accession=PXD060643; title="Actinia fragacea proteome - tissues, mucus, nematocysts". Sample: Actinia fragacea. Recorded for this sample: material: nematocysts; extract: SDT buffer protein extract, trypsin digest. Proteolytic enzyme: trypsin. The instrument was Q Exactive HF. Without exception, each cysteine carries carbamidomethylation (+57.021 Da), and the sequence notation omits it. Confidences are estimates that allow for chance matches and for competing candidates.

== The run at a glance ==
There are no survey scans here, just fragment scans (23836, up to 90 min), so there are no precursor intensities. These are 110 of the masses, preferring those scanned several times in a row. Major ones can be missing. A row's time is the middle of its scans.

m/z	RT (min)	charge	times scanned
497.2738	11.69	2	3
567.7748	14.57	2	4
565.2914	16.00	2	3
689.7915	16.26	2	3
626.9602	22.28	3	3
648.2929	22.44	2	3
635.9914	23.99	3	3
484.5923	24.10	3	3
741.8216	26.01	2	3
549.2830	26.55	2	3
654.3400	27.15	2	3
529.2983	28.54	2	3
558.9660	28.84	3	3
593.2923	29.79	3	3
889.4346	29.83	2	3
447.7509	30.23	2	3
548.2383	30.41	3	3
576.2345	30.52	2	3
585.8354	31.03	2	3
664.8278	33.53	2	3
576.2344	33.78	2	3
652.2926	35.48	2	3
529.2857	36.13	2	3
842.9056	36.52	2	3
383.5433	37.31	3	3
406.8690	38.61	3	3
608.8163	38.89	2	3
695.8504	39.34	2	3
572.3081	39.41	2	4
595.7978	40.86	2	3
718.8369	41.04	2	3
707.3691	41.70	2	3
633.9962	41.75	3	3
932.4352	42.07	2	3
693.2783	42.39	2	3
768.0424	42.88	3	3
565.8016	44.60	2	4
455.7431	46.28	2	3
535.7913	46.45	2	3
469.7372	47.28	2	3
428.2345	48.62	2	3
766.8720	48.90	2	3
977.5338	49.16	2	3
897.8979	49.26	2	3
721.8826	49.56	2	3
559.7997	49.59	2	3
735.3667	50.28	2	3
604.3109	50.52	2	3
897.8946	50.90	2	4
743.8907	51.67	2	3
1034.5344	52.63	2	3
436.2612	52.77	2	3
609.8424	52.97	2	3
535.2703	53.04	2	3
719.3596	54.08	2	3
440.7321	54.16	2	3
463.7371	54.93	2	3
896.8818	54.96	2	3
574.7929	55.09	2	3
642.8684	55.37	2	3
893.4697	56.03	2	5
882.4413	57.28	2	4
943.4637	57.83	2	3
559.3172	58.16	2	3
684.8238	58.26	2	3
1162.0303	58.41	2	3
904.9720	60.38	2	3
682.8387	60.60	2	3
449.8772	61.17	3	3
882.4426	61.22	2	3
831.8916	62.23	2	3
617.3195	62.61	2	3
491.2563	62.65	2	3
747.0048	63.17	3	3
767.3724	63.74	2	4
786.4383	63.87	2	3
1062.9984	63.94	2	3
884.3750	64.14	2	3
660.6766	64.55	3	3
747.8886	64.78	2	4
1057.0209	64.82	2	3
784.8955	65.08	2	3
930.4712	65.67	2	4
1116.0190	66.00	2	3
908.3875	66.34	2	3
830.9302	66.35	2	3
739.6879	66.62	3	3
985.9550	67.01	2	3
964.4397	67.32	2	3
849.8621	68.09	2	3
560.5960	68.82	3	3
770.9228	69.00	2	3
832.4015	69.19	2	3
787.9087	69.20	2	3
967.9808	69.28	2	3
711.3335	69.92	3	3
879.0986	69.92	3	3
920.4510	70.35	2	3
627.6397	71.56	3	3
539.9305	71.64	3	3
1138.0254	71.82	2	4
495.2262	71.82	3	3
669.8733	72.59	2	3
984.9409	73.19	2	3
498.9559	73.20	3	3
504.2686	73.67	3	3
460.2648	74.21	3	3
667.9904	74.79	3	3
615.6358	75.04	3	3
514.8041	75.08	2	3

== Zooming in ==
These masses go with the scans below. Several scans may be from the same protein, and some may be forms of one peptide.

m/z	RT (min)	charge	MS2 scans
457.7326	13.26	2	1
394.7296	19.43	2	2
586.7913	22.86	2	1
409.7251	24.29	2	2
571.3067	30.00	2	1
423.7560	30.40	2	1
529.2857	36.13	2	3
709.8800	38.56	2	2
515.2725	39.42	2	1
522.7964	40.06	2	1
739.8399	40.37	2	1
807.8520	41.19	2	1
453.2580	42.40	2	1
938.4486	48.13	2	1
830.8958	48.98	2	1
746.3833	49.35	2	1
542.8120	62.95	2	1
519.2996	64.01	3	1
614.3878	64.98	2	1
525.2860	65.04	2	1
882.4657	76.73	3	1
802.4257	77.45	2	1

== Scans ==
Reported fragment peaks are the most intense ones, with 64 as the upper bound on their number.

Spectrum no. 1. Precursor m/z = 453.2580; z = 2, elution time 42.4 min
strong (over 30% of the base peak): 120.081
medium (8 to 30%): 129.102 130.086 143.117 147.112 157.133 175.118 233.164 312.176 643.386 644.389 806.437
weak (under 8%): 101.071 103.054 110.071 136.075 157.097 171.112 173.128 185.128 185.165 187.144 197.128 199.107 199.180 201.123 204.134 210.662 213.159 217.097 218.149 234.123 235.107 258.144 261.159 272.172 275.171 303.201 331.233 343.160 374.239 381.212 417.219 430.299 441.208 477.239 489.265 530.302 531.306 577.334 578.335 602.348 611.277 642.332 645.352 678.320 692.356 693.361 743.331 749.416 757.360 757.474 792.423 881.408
Proposed peptides:
#1 VGFLDVQK (firm, 99%)
Source protein: Nuclear pore membrane glycoprotein 210-like (LOC116290837, A0A6P8HDP3, Actinia tenebrosa)
Peak annotations: {"immonium Q": 101.071, "immonium F": 120.081, "a(2)": 129.102, "y(1)-17": 130.086, "y(1)": 147.112, "b(2)": 157.097, "y(2)-17": 258.144, "y(2)": 275.171, "int DVQ": 343.160, "y(3)": 374.239, "y(4)": 489.265, "y(5)": 602.348, "y(6)": 749.416, "y(7)": 806.437}

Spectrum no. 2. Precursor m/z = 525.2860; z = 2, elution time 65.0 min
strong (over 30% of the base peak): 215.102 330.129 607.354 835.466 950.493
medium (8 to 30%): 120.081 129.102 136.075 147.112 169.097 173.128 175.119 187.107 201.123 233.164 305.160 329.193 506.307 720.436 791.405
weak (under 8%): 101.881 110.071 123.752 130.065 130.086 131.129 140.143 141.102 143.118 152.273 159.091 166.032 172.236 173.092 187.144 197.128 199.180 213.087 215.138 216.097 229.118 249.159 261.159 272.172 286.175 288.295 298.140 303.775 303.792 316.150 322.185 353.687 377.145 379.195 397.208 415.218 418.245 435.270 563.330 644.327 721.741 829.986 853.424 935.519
Proposed peptides:
#1 VDDITALFR (firm, 99%)
Source protein: Caspase-3-like (LOC116289657, A0A6P8H7R6, Actinia tenebrosa)
Peak annotations: {"immonium F": 120.081, "int TA": 173.092, "y(1)": 175.119, "a(2)": 187.107, "int IT-28": 187.144, "int IT-18": 197.128, "int DI-28": 201.123, "b(2)": 215.102, "int IT": 215.138, "int DI": 229.118, "int LF-28": 233.164, "int LF": 261.159, "int ITA": 286.175, "y(2)-17": 305.160, "y(2)": 322.185, "b(3)": 330.129, "y(3)": 435.270, "y(4)": 506.307, "y(5)": 607.354, "y(6)": 720.436, "y(7)": 835.466, "y(8)": 950.493}

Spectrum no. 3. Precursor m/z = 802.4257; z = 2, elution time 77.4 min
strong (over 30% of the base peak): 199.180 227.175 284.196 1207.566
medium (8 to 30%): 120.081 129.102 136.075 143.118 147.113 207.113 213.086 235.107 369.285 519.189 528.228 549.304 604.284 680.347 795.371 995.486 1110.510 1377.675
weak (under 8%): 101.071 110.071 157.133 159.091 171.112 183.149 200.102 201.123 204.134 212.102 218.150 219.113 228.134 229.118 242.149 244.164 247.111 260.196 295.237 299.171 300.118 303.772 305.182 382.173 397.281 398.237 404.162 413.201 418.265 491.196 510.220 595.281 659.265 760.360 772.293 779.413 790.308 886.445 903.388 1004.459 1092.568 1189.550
Proposed peptides:
#1 LIGLPDSLDMMLTGK (firm, 99%)
Source protein: Trifunctional enzyme subunit alpha, mitochondrial (LOC116304116, A0A6P8ITU5, Actinia tenebrosa)
Peak annotations: {"y(1)-18": 129.102, "int IG-28": 143.118, "y(1)": 147.113, "int IG": 171.112, "a(2)": 199.180, "int SL": 201.123, "y(2)": 204.134, "int PD": 213.086, "b(2)": 227.175, "int LD": 229.118, "b(3)": 284.196, "int PDS": 300.118, "y(3)": 305.182, "a(4)": 369.285, "b(4)": 397.281, "int LPDS": 413.201, "y(4)": 418.265, "int LDMM": 491.196, "int PDSLD": 528.228, "y(5)": 549.304, "y(11)-18^2": 595.281, "y(11)^2": 604.284, "int PDSLDM": 659.265, "y(6)": 680.347, "y(7)": 795.371, "y(9)": 995.486, "y(10)": 1110.510, "y(11)-18": 1189.550, "y(11)": 1207.566, "y(13)": 1377.675}

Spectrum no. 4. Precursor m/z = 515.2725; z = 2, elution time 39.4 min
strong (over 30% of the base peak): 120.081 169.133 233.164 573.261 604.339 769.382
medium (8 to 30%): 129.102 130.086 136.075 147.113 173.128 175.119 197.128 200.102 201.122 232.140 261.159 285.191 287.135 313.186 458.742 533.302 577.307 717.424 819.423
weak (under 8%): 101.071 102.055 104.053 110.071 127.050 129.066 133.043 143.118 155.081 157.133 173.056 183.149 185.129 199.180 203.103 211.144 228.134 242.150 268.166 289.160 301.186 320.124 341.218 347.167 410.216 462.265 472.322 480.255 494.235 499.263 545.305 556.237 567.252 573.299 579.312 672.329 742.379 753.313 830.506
Proposed peptides:
#1 FLPVPEDGR (good, 90%)
Source protein: Glycolipid transfer protein-like (LOC116305754, A0A6P8IWT3, Actinia tenebrosa)
Peak annotations: {"immonium E": 102.055, "immonium F": 120.081, "int PV-28": 169.133, "int DG": 173.056, "y(1)": 175.119, "int LP-28": 183.149, "int PV": 197.128, "int LP": 211.144, "y(2)": 232.140, "a(2)": 233.164, "b(2)": 261.159, "y(5)^2": 287.135, "y(3)": 347.167, "y(5)-17": 556.237, "y(5)": 573.261, "y(6)": 672.329, "y(7)": 769.382}

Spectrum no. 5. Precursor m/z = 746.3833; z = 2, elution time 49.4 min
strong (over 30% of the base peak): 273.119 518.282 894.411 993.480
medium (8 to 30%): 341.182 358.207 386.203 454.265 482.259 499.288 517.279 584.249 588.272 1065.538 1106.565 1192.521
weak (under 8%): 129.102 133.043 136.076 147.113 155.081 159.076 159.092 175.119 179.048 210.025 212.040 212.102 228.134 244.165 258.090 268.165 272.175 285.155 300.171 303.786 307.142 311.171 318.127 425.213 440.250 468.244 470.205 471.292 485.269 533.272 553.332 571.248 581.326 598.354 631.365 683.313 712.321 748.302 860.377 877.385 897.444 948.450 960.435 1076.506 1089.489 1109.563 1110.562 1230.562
Proposed peptides:
#1 TGNLLVPNVNYCK (firm, 99%)
Source protein: deoxyhypusine synthase (LOC116304187, A0A6P8IU72, Actinia tenebrosa)
Peak annotations: {"y(1)-18": 129.102, "immonium C(cam)": 133.043, "immonium Y": 136.076, "y(1)": 147.113, "b(2)": 159.076, "int PN": 212.102, "int NL": 228.134, "b(3)": 273.119, "int GNL": 285.155, "y(2)": 307.142, "int VPN": 311.171, "a(4)": 358.207, "b(4)": 386.203, "int PNVN": 425.213, "y(3)": 470.205, "a(5)": 471.292, "b(5)-17": 482.259, "b(5)": 499.288, "b(6)-17": 581.326, "y(4)": 584.249, "int PNVNY": 588.272, "b(6)": 598.354, "y(5)": 683.313, "int PNVNYC": 748.302, "y(7)-17": 877.385, "y(7)": 894.411, "y(8)": 993.480, "y(9)": 1106.565}

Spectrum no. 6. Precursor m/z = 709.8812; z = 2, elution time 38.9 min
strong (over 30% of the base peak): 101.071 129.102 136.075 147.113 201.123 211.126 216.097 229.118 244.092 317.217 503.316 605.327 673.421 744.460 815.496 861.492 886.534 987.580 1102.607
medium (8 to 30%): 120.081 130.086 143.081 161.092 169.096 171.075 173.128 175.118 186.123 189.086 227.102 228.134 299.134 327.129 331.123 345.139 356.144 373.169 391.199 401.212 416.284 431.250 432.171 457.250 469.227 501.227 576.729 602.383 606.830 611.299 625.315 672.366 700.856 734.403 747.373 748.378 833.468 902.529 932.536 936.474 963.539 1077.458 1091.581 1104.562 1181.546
Proposed peptides:
#1 TSQDTAAAAVSVGLK (firm, 99%)
Source protein: Trifunctional enzyme subunit alpha, mitochondrial (LOC116304116, A0A6P8ITU5, Actinia tenebrosa)
Peak annotations: {"immonium Q": 101.071, "y(1)-18": 129.102, "y(1)-17": 130.086, "y(1)": 147.113, "a(2)": 161.092, "b(2)-18": 171.075, "b(2)": 189.086, "b(3)-18": 299.134, "y(3)": 317.217, "int QDT-18": 327.129, "int SQD": 331.123, "int QDT": 345.139, "y(4)": 416.284, "b(4)": 432.171, "y(5)": 503.316, "y(6)": 602.383, "y(13)-18^2": 606.830, "y(7)": 673.421, "y(8)": 744.460, "y(9)": 815.496, "y(10)": 886.534, "y(11)": 987.580, "y(12)": 1102.607}

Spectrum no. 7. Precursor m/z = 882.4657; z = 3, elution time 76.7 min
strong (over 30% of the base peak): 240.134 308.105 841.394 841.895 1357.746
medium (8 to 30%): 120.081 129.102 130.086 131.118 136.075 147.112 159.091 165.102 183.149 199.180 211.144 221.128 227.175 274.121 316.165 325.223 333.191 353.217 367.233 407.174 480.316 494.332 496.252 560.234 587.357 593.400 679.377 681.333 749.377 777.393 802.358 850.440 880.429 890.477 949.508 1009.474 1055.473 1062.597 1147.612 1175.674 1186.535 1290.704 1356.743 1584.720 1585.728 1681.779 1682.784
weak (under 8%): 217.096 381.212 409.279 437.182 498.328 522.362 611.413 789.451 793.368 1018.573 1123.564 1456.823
Proposed peptides:
#1 LLLATVPAAIPPSYDLEAQGQYWK selected as M+1 (good, 90%)
Source protein: Uncharacterized protein LOC116304268 (LOC116304268, A0A6P8IUI2, Actinia tenebrosa)
Peak annotations: {"y(1)-18": 129.102, "y(1)-17": 130.086, "immonium Y": 136.075, "y(1)": 147.112, "immonium W": 159.091, "a(2)": 199.180, "b(2)": 227.175, "int PAA": 240.134, "y(2)-17": 316.165, "y(2)": 333.191, "int PAAI": 353.217, "b(5)-18": 494.332, "y(3)": 496.252, "int PPSYD": 560.234, "b(6)-18": 593.400, "b(6)": 611.413, "y(5)": 681.333, "y(14)^2": 841.394, "y(14)^2+i": 841.895, "y(7)": 880.429, "y(8)": 1009.474, "y(13)": 1584.720, "y(13)+i": 1585.728, "y(14)": 1681.779, "y(14)+i": 1682.784}

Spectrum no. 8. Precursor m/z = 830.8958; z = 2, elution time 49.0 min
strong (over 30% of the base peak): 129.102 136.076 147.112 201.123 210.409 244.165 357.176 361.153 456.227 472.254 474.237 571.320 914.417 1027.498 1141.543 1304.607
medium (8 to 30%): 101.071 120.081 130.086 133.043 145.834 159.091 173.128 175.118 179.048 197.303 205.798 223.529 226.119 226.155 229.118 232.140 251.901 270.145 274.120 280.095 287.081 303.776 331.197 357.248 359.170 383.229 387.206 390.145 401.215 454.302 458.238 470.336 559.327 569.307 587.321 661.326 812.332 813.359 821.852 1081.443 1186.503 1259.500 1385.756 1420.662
Proposed peptides:
#1 DIQYNLTTETSYGR (firm, 99%)
Source protein: Trifunctional enzyme subunit alpha, mitochondrial (LOC116304116, A0A6P8ITU5, Actinia tenebrosa)
Peak annotations: {"immonium Q": 101.071, "immonium Y": 136.076, "y(1)": 175.118, "a(2)": 201.123, "b(2)": 229.118, "y(2)": 232.140, "b(3)": 357.176, "y(8)": 914.417, "y(9)": 1027.498, "y(10)": 1141.543, "y(11)": 1304.607}

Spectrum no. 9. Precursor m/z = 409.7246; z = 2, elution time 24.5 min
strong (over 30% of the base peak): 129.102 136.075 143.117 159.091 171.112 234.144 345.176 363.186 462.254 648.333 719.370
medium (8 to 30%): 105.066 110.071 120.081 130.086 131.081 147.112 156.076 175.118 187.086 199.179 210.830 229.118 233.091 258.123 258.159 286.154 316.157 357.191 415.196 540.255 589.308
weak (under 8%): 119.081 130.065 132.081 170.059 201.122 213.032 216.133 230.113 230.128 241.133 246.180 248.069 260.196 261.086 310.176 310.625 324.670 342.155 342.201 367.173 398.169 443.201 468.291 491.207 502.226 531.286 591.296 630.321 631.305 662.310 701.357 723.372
Proposed peptides:
#1 VAWVESK (firm, 99%)
Source protein: Uncharacterized protein LOC116304268 (LOC116304268, A0A6P8IUI2, Actinia tenebrosa)
Peak annotations: {"y(1)-18": 129.102, "y(1)-17": 130.086, "a(2)": 143.117, "y(1)": 147.112, "immonium W": 159.091, "b(2)": 171.112, "int VE-28": 201.122, "y(2)-18": 216.133, "int VE": 229.118, "int AW-28": 230.128, "y(2)": 234.144, "int AW": 258.123, "int WV-28": 258.159, "int WV": 286.154, "y(5)-17^2": 316.157, "y(5)^2": 324.670, "y(3)-18": 345.176, "b(3)": 357.191, "y(3)": 363.186, "int WVE": 415.196, "y(4)": 462.254, "int WVES": 502.226, "y(5)-18": 630.321, "y(5)-17": 631.305, "y(5)": 648.333, "y(6)-18": 701.357, "y(6)": 719.370}

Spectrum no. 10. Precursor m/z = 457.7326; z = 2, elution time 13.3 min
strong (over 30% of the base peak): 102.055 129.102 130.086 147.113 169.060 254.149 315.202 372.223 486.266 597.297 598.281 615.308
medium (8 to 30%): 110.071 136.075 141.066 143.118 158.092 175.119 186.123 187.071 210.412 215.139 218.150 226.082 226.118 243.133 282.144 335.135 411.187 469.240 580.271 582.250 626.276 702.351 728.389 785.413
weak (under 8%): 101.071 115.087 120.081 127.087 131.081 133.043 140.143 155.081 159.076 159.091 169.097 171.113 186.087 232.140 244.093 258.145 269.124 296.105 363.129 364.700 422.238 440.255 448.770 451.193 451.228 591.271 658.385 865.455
Proposed peptides:
#1 EGLENGPAK (firm, 99%)
Source protein: Trifunctional enzyme subunit alpha, mitochondrial (LOC116304116, A0A6P8ITU5, Actinia tenebrosa)
Peak annotations: {"a(1)": 102.055, "int GP-28": 127.087, "y(1)-18": 129.102, "y(1)-17": 130.086, "int GL-28": 143.118, "y(1)": 147.113, "int GP": 155.081, "a(2)": 159.076, "b(2)-18": 169.060, "int PA": 169.097, "int GL": 171.113, "b(2)": 187.071, "int LE-28": 215.139, "y(2)": 218.150, "int EN-18": 226.082, "int GPA": 226.118, "int LE": 243.133, "int EN": 244.093, "int NGP": 269.124, "b(3)-18": 282.144, "y(3)": 315.202, "y(7)^2": 364.700, "y(4)": 372.223, "b(4)-18": 411.187, "y(5)-17": 469.240, "y(5)": 486.266, "b(6)-18": 582.250, "y(6)-18": 597.297, "y(6)-17": 598.281, "y(6)": 615.308, "y(7)": 728.389, "y(8)": 785.413}

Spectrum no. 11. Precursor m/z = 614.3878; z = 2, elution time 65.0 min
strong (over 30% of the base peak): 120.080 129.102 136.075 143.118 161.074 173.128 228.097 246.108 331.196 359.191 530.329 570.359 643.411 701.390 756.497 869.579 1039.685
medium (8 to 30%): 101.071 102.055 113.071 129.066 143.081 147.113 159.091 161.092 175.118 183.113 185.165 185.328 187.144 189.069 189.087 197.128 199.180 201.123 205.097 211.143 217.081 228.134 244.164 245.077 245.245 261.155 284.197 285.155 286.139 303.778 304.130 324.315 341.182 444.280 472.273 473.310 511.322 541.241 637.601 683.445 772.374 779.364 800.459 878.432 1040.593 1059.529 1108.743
Proposed peptides:
#1 STGLIILGGGLVK (firm, 99%)
Source protein: deoxyhypusine synthase (LOC116304187, A0A6P8IU72, Actinia tenebrosa)
Peak annotations: {"y(1)-18": 129.102, "y(1)": 147.113, "a(2)": 161.092, "b(2)": 189.087, "b(3)-18": 228.097, "int LGG": 228.134, "b(3)": 246.108, "int GLI": 284.197, "int LGGG": 285.155, "a(4)": 331.196, "b(4)-18": 341.182, "b(4)": 359.191, "a(5)": 444.280, "b(5)": 472.273, "y(5)": 473.310, "y(6)": 530.329, "y(7)": 643.411, "y(8)": 756.497, "y(9)": 869.579, "y(11)": 1039.685}

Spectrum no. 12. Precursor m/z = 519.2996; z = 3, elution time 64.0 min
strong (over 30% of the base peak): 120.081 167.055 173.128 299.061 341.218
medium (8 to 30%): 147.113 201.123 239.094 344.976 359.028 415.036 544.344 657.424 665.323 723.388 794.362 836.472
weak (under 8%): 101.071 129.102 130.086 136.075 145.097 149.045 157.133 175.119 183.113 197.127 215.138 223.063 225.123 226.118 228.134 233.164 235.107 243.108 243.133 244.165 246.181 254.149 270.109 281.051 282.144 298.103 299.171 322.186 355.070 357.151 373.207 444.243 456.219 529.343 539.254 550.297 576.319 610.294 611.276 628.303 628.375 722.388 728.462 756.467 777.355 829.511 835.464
Proposed peptides:
#1 NQNVTAVTAIANIVK (good, 90%)
Source protein: T-complex protein 1 subunit alpha (LOC116288248, A0A6P8H3E5, Actinia tenebrosa)
Peak annotations: {"immonium Q": 101.071, "y(1)-18": 129.102, "y(1)-17": 130.086, "y(1)": 147.113, "b(2)": 243.108, "y(2)": 246.181, "b(3)": 357.151, "b(4)": 456.219, "b(5)-18": 539.254, "y(5)": 544.344, "b(6)-18": 610.294, "b(6)-17": 611.276, "b(6)": 628.303, "y(6)": 657.424, "y(7)": 728.462, "y(8)": 829.511}

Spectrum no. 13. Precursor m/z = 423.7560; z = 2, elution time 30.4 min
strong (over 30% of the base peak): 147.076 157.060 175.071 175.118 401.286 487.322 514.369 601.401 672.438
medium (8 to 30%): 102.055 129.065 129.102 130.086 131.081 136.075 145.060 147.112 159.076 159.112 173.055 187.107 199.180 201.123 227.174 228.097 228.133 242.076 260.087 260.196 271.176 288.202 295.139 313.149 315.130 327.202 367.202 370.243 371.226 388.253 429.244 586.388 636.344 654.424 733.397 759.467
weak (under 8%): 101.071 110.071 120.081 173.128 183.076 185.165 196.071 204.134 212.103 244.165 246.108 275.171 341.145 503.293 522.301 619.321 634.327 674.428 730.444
Proposed peptides:
#1 SSASIILR (firm, 99%)
Source protein: T-complex protein 1 subunit alpha (LOC116288248, A0A6P8H3E5, Actinia tenebrosa)
Peak annotations: {"int SA-28": 131.081, "a(2)": 147.076, "b(2)-18": 157.060, "int SA": 159.076, "int SI-28": 173.128, "b(2)": 175.071, "y(1)": 175.118, "int II-28": 199.180, "int SI": 201.123, "int II": 227.174, "b(3)-18": 228.097, "b(3)": 246.108, "y(2)-17": 271.176, "y(2)": 288.202, "b(4)-18": 315.130, "y(3)": 401.286, "y(4)": 514.369, "y(5)": 601.401, "y(6)-18": 654.424, "y(6)": 672.438, "y(7)": 759.467}

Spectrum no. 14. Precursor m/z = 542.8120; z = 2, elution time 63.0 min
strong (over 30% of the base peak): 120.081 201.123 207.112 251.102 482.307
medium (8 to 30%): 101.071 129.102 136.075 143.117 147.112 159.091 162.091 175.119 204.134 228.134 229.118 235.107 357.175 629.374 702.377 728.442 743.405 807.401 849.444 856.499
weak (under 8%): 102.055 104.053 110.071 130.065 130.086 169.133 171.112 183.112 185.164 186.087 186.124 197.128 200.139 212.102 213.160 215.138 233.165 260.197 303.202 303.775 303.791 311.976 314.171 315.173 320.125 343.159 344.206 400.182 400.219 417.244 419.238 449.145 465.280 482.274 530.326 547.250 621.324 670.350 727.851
Proposed peptides:
#1 DIQVFPPLR (firm, 99%)
Source protein: Nuclear pore membrane glycoprotein 210-like (LOC116290837, A0A6P8HDP3, Actinia tenebrosa)
Peak annotations: {"immonium Q": 101.071, "immonium F": 120.081, "y(1)": 175.119, "a(2)": 201.123, "b(2)": 229.118, "b(3)": 357.175, "y(4)-17": 465.280, "y(4)": 482.307, "y(5)": 629.374, "y(6)": 728.442, "y(7)": 856.499}

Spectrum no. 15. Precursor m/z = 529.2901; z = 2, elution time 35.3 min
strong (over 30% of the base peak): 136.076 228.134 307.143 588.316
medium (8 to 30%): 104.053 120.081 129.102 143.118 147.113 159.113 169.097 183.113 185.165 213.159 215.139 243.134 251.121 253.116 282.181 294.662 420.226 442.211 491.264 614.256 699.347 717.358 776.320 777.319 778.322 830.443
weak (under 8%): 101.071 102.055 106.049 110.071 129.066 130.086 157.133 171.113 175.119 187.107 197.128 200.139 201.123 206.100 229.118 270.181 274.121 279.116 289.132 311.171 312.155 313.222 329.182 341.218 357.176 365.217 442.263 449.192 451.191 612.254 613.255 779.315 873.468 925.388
Proposed peptides:
#1 AGVLEPAICK (firm, 99%)
Source protein: T-complex protein 1 subunit alpha (LOC116288248, A0A6P8H3E5, Actinia tenebrosa)
Peak annotations: {"a(2)": 101.071, "immonium E": 102.055, "b(2)": 129.066, "y(1)-18": 129.102, "y(1)-17": 130.086, "y(1)": 147.113, "int PA": 169.097, "int VL-28": 185.165, "a(3)": 200.139, "int VL": 213.159, "int LE-28": 215.139, "b(3)": 228.134, "int LE": 243.134, "int GVL": 270.181, "int IC": 274.121, "int PAI": 282.181, "y(2)-18": 289.132, "y(5)^2": 294.662, "y(2)": 307.143, "a(4)": 313.222, "b(4)": 341.218, "y(3)": 420.226, "int PAIC": 442.211, "y(4)": 491.264, "y(5)": 588.316, "y(6)-18": 699.347, "y(6)": 717.358, "y(7)": 830.443}

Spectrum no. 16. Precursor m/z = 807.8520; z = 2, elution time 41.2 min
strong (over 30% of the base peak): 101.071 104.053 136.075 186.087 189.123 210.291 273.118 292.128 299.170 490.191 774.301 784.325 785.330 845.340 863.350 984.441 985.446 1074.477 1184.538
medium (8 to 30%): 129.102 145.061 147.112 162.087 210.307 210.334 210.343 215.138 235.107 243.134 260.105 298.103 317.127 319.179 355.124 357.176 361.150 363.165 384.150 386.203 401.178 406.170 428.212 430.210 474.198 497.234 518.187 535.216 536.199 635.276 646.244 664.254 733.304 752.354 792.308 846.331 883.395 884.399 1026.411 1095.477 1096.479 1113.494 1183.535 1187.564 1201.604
Proposed peptides:
#1 EEGGYQQAYQSGQLG (good, 90%)
Source protein: T-complex protein 1 subunit alpha (LOC116288248, A0A6P8H3E5, Actinia tenebrosa)
Peak annotations: {"immonium Q": 101.071, "immonium Y": 136.075, "y(2)": 189.123, "int QSG": 273.118, "b(3)-18": 298.103, "y(3)-18": 299.170, "b(4)-18": 355.124, "y(4)-17": 357.176, "int QAY": 363.165, "int SGQL": 386.203, "int QSGQ": 401.178, "int GGYQ": 406.170, "b(5)-18": 518.187, "b(5)": 536.199, "b(6)-18": 646.244, "b(6)": 664.254, "y(7)": 752.354, "b(7)-18": 774.301, "b(7)": 792.308, "b(8)-18": 845.340, "b(8)-17": 846.331, "b(8)": 863.350, "b(9)": 1026.411}
Another precursor seems to contribute: LGMQAQTVSCDFQK/2 at m/z 806.88, with y(1) 147.112, b(4) 430.210, y(6) 784.325, y(7) 883.395, y(8) 984.441, y(10) 1183.535

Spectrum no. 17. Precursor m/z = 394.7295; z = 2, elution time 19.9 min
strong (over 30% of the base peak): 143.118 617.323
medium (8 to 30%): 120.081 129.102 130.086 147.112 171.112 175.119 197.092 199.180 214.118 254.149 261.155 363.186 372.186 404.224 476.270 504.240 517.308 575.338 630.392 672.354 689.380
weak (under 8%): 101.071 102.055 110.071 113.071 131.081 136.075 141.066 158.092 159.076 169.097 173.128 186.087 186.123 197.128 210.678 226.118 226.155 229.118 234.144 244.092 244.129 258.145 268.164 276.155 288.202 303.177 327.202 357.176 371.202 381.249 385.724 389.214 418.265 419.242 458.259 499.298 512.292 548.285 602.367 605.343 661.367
Proposed peptides:
#1 VNVLSEK (firm, 98%)
Source protein: Trifunctional enzyme subunit alpha, mitochondrial (LOC116304116, A0A6P8ITU5, Actinia tenebrosa)
Peak annotations: {"immonium E": 102.055, "y(1)-18": 129.102, "y(1)-17": 130.086, "y(1)": 147.112, "a(2)": 186.123, "b(2)-17": 197.092, "b(2)": 214.118, "y(2)-18": 258.145, "y(2)": 276.155, "int NVL": 327.202, "y(3)": 363.186, "precursor-18^2": 385.724, "y(4)-18": 458.259, "y(4)": 476.270, "y(5)": 575.338, "y(6)-17": 672.354, "y(6)": 689.380}

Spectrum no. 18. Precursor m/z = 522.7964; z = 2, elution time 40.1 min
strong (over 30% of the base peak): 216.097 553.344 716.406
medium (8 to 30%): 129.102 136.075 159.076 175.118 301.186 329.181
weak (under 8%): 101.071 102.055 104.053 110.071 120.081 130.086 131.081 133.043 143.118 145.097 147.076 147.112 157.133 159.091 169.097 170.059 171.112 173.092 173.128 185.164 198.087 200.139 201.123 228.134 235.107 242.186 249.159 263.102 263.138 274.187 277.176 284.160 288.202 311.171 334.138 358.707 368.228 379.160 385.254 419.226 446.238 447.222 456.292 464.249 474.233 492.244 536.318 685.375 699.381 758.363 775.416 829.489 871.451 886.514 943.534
Proposed peptides:
#1 TGGLYPAPLR (firm, 99%)
Source protein: Trifunctional enzyme subunit alpha, mitochondrial (LOC116304116, A0A6P8ITU5, Actinia tenebrosa)
Peak annotations: {"a(2)": 131.081, "immonium Y": 136.075, "int GL-28": 143.118, "b(2)": 159.076, "int PA": 169.097, "int GL": 171.112, "y(1)": 175.118, "b(3)-18": 198.087, "b(3)": 216.097, "int GGL": 228.134, "y(5)^2": 277.176, "y(2)": 288.202, "a(4)": 301.186, "b(4)-18": 311.171, "b(4)": 329.181, "y(6)^2": 358.707, "y(3)-17": 368.228, "y(3)": 385.254, "y(4)": 456.292, "a(5)": 464.249, "b(5)-18": 474.233, "b(5)": 492.244, "y(5)-17": 536.318, "y(5)": 553.344, "y(6)-17": 699.381, "y(6)": 716.406, "y(7)": 829.489, "y(8)": 886.514, "y(9)": 943.534}

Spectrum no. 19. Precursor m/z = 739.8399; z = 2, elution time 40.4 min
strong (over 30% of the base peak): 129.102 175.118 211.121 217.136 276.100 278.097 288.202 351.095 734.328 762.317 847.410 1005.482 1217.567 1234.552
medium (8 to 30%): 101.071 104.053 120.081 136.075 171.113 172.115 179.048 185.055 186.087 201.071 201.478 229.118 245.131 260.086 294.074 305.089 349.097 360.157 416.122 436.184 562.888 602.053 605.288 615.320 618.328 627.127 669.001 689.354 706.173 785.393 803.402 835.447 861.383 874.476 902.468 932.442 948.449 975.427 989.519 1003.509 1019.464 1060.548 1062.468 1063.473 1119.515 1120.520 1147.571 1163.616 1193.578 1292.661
Proposed peptides:
#1 MLDNGTIESDDIR (good, 90%)
Source protein: CCR4-NOT transcription complex subunit 3 (LOC116302054, A0A6P8IJM8, Actinia tenebrosa)
Peak annotations: {"immonium M": 104.053, "y(1)": 175.118, "a(2)": 217.136, "b(2)": 245.131, "y(2)": 288.202, "b(3)": 360.157, "y(5)": 605.288, "y(6)": 734.328, "y(7)": 847.410, "y(9)": 1005.482, "y(10)": 1119.515, "y(10)+i": 1120.520, "y(11)": 1234.552}

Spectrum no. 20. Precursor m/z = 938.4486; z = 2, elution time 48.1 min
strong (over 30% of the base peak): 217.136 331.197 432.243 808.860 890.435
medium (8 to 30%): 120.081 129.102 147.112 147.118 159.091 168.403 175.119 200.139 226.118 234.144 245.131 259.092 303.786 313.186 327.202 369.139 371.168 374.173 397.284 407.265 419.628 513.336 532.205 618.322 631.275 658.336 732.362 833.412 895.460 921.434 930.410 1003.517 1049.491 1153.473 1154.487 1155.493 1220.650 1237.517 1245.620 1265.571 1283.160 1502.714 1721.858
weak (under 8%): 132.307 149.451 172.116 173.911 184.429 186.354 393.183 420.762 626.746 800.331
Proposed peptides:
#1 MLEEQNQLGTNWTPSK (firm, 99%)
Source protein: deoxyhypusine synthase (LOC116304187, A0A6P8IU72, Actinia tenebrosa)
Peak annotations: {"y(1)-18": 129.102, "y(1)": 147.112, "immonium W": 159.091, "a(2)": 217.136, "y(2)": 234.144, "b(2)": 245.131, "int EE": 259.092, "y(3)-18": 313.186, "y(3)": 331.197, "int QNQ": 371.168, "b(3)": 374.173, "y(4)": 432.243, "y(5)": 618.322, "b(5)": 631.275, "y(6)": 732.362, "y(7)": 833.412, "y(8)": 890.435, "y(9)": 1003.517, "y(11)": 1245.620, "y(13)": 1502.714}

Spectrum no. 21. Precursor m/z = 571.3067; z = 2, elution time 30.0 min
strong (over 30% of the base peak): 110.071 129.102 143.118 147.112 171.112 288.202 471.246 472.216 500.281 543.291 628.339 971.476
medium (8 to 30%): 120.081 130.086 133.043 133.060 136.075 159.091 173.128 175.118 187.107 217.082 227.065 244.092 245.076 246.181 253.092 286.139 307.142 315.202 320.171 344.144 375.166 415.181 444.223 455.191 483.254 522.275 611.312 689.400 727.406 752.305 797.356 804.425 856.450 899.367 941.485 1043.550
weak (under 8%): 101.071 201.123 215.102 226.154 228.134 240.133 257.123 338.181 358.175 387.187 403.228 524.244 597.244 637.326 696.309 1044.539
Proposed peptides:
#1 SLHDAICVVK (firm, 99%)
Source protein: T-complex protein 1 subunit alpha (LOC116288248, A0A6P8H3E5, Actinia tenebrosa)
Peak annotations: {"immonium H": 110.071, "y(1)-18": 129.102, "y(1)-17": 130.086, "immonium C(cam)": 133.043, "y(1)": 147.112, "a(2)": 173.128, "b(2)": 201.123, "y(2)": 246.181, "b(3)-18": 320.171, "b(3)": 338.181, "int AICV": 444.223, "y(8)^2": 471.246, "b(5)": 524.244, "b(6)": 637.326, "y(6)": 689.400, "b(7)": 797.356, "y(7)": 804.425, "y(8)": 941.485}
Another precursor seems to contribute: AVDEVQPDLR/2 at m/z 571.29, with b(2) 171.112, y(1) 175.118, b(3) 286.139, y(2) 288.202, y(3) 403.228, b(4) 415.181, y(4) 500.281, y(5) 628.339, y(6) 727.406, y(7) 856.450, y(8) 971.476

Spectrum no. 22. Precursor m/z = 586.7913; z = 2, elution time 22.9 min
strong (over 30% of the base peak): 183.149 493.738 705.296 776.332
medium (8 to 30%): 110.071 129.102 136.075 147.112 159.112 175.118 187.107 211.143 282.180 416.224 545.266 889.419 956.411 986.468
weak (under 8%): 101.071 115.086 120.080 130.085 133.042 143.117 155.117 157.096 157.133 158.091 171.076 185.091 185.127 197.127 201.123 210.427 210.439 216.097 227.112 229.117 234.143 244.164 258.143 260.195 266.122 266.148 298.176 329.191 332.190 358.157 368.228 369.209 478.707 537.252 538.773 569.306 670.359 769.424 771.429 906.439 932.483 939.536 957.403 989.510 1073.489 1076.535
Proposed peptides:
#1 VSPIACESPGR (firm, 99%)
Source protein: 1-phosphatidylinositol-5-phosphate 4-kinase (LOC116290028, A0A6P8HJT6, Actinia tenebrosa)
Peak annotations: {"immonium C(cam)": 133.042, "int SP-28": 157.096, "int IA-28": 157.133, "y(1)-17": 158.091, "a(2)": 159.112, "y(1)": 175.118, "int PI-28": 183.149, "int SP": 185.091, "int IA": 185.127, "b(2)": 187.107, "int PI": 211.143, "b(3)-18": 266.148, "int PIA": 282.180, "int SPI": 298.176, "y(3)": 329.191, "y(4)": 416.224, "y(9)^2": 493.738, "y(10)^2": 537.252, "y(5)": 545.266, "y(6)": 705.296, "y(7)": 776.332, "y(8)": 889.419, "y(9)": 986.468}

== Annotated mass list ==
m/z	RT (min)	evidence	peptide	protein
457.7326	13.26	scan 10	EGLENGPAK	Trifunctional enzyme subunit alpha, mitochondrial (A0A6P8ITU5)
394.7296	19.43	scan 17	VNVLSEK	Trifunctional enzyme subunit alpha, mitochondrial (A0A6P8ITU5)
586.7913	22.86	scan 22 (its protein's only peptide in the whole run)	VSPIACESPGR	1-phosphatidylinositol-5-phosphate 4-kinase (A0A6P8HJT6) (rests on one peptide)
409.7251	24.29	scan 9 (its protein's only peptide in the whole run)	VAWVESK	Uncharacterized protein LOC116304268 (A0A6P8IUI2) (rests on one peptide)
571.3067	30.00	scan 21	SLHDAICVVK	T-complex protein 1 subunit alpha (A0A6P8H3E5)
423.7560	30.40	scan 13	SSASIILR	T-complex protein 1 subunit alpha (A0A6P8H3E5)
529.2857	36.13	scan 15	AGVLEPAICK	T-complex protein 1 subunit alpha (A0A6P8H3E5)
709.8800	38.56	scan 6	TSQDTAAAAVSVGLK	Trifunctional enzyme subunit alpha, mitochondrial (A0A6P8ITU5)
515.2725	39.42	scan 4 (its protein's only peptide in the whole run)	FLPVPEDGR	Glycolipid transfer protein-like (A0A6P8IWT3) (rests on one peptide)
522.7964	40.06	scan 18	TGGLYPAPLR	Trifunctional enzyme subunit alpha, mitochondrial (A0A6P8ITU5)
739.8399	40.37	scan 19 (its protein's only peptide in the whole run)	MLDNGTIESDDIR	CCR4-NOT transcription complex subunit 3 (A0A6P8IJM8) (rests on one peptide)
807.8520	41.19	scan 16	EEGGYQQAYQSGQLG	T-complex protein 1 subunit alpha (A0A6P8H3E5)
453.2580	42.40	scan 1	VGFLDVQK	Nuclear pore membrane glycoprotein 210-like (A0A6P8HDP3)
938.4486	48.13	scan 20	MLEEQNQLGTNWTPSK	deoxyhypusine synthase (A0A6P8IU72)
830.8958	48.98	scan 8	DIQYNLTTETSYGR	Trifunctional enzyme subunit alpha, mitochondrial (A0A6P8ITU5)
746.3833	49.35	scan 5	TGNLLVPNVNYCK	deoxyhypusine synthase (A0A6P8IU72)
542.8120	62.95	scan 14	DIQVFPPLR	Nuclear pore membrane glycoprotein 210-like (A0A6P8HDP3)
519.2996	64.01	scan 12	NQNVTAVTAIANIVK	T-complex protein 1 subunit alpha (A0A6P8H3E5)
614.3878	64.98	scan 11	STGLIILGGGLVK	deoxyhypusine synthase (A0A6P8IU72)
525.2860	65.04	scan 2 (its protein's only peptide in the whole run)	VDDITALFR	Caspase-3-like (A0A6P8H7R6) (rests on one peptide)
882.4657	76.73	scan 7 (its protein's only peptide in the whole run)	LLLATVPAAIPPSYDLEAQGQYWK selected as M+1	Uncharacterized protein LOC116304268 (A0A6P8IUI2) (rests on one peptide)
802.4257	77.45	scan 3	LIGLPDSLDMMLTGK	Trifunctional enzyme subunit alpha, mitochondrial (A0A6P8ITU5)

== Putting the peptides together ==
- Scans 1 and 14: 2 peptides of Nuclear pore membrane glycoprotein 210-like (LOC116290837, A0A6P8HDP3, Actinia tenebrosa). These scans cover residues 301-308 and 1105-1113 of its 1996 residues.
- Scans 3, 6, 8, 10, 17 and 18: 6 peptides of Trifunctional enzyme subunit alpha, mitochondrial (LOC116304116, A0A6P8ITU5, Actinia tenebrosa). These scans cover residues 69-75, 199-213, 277-290, 305-314, 321-329 and 528-542 of its 772 residues.
- Scans 5, 11 and 20: 3 peptides of deoxyhypusine synthase (LOC116304187, A0A6P8IU72, Actinia tenebrosa). These scans cover residues 163-175, 187-202 and 272-284 of its 356 residues.
- Scans 7 and 9: 2 peptides of Uncharacterized protein LOC116304268 (LOC116304268, A0A6P8IUI2, Actinia tenebrosa). These scans cover residues 58-64 and 132-155 of its 181 residues.
- Scans 12, 13, 15, 16 and 21: 5 peptides of T-complex protein 1 subunit alpha (LOC116288248, A0A6P8H3E5, Actinia tenebrosa). These scans cover residues 25-39, 377-384, 397-406, 507-516 and 545-559 of its 559 residues.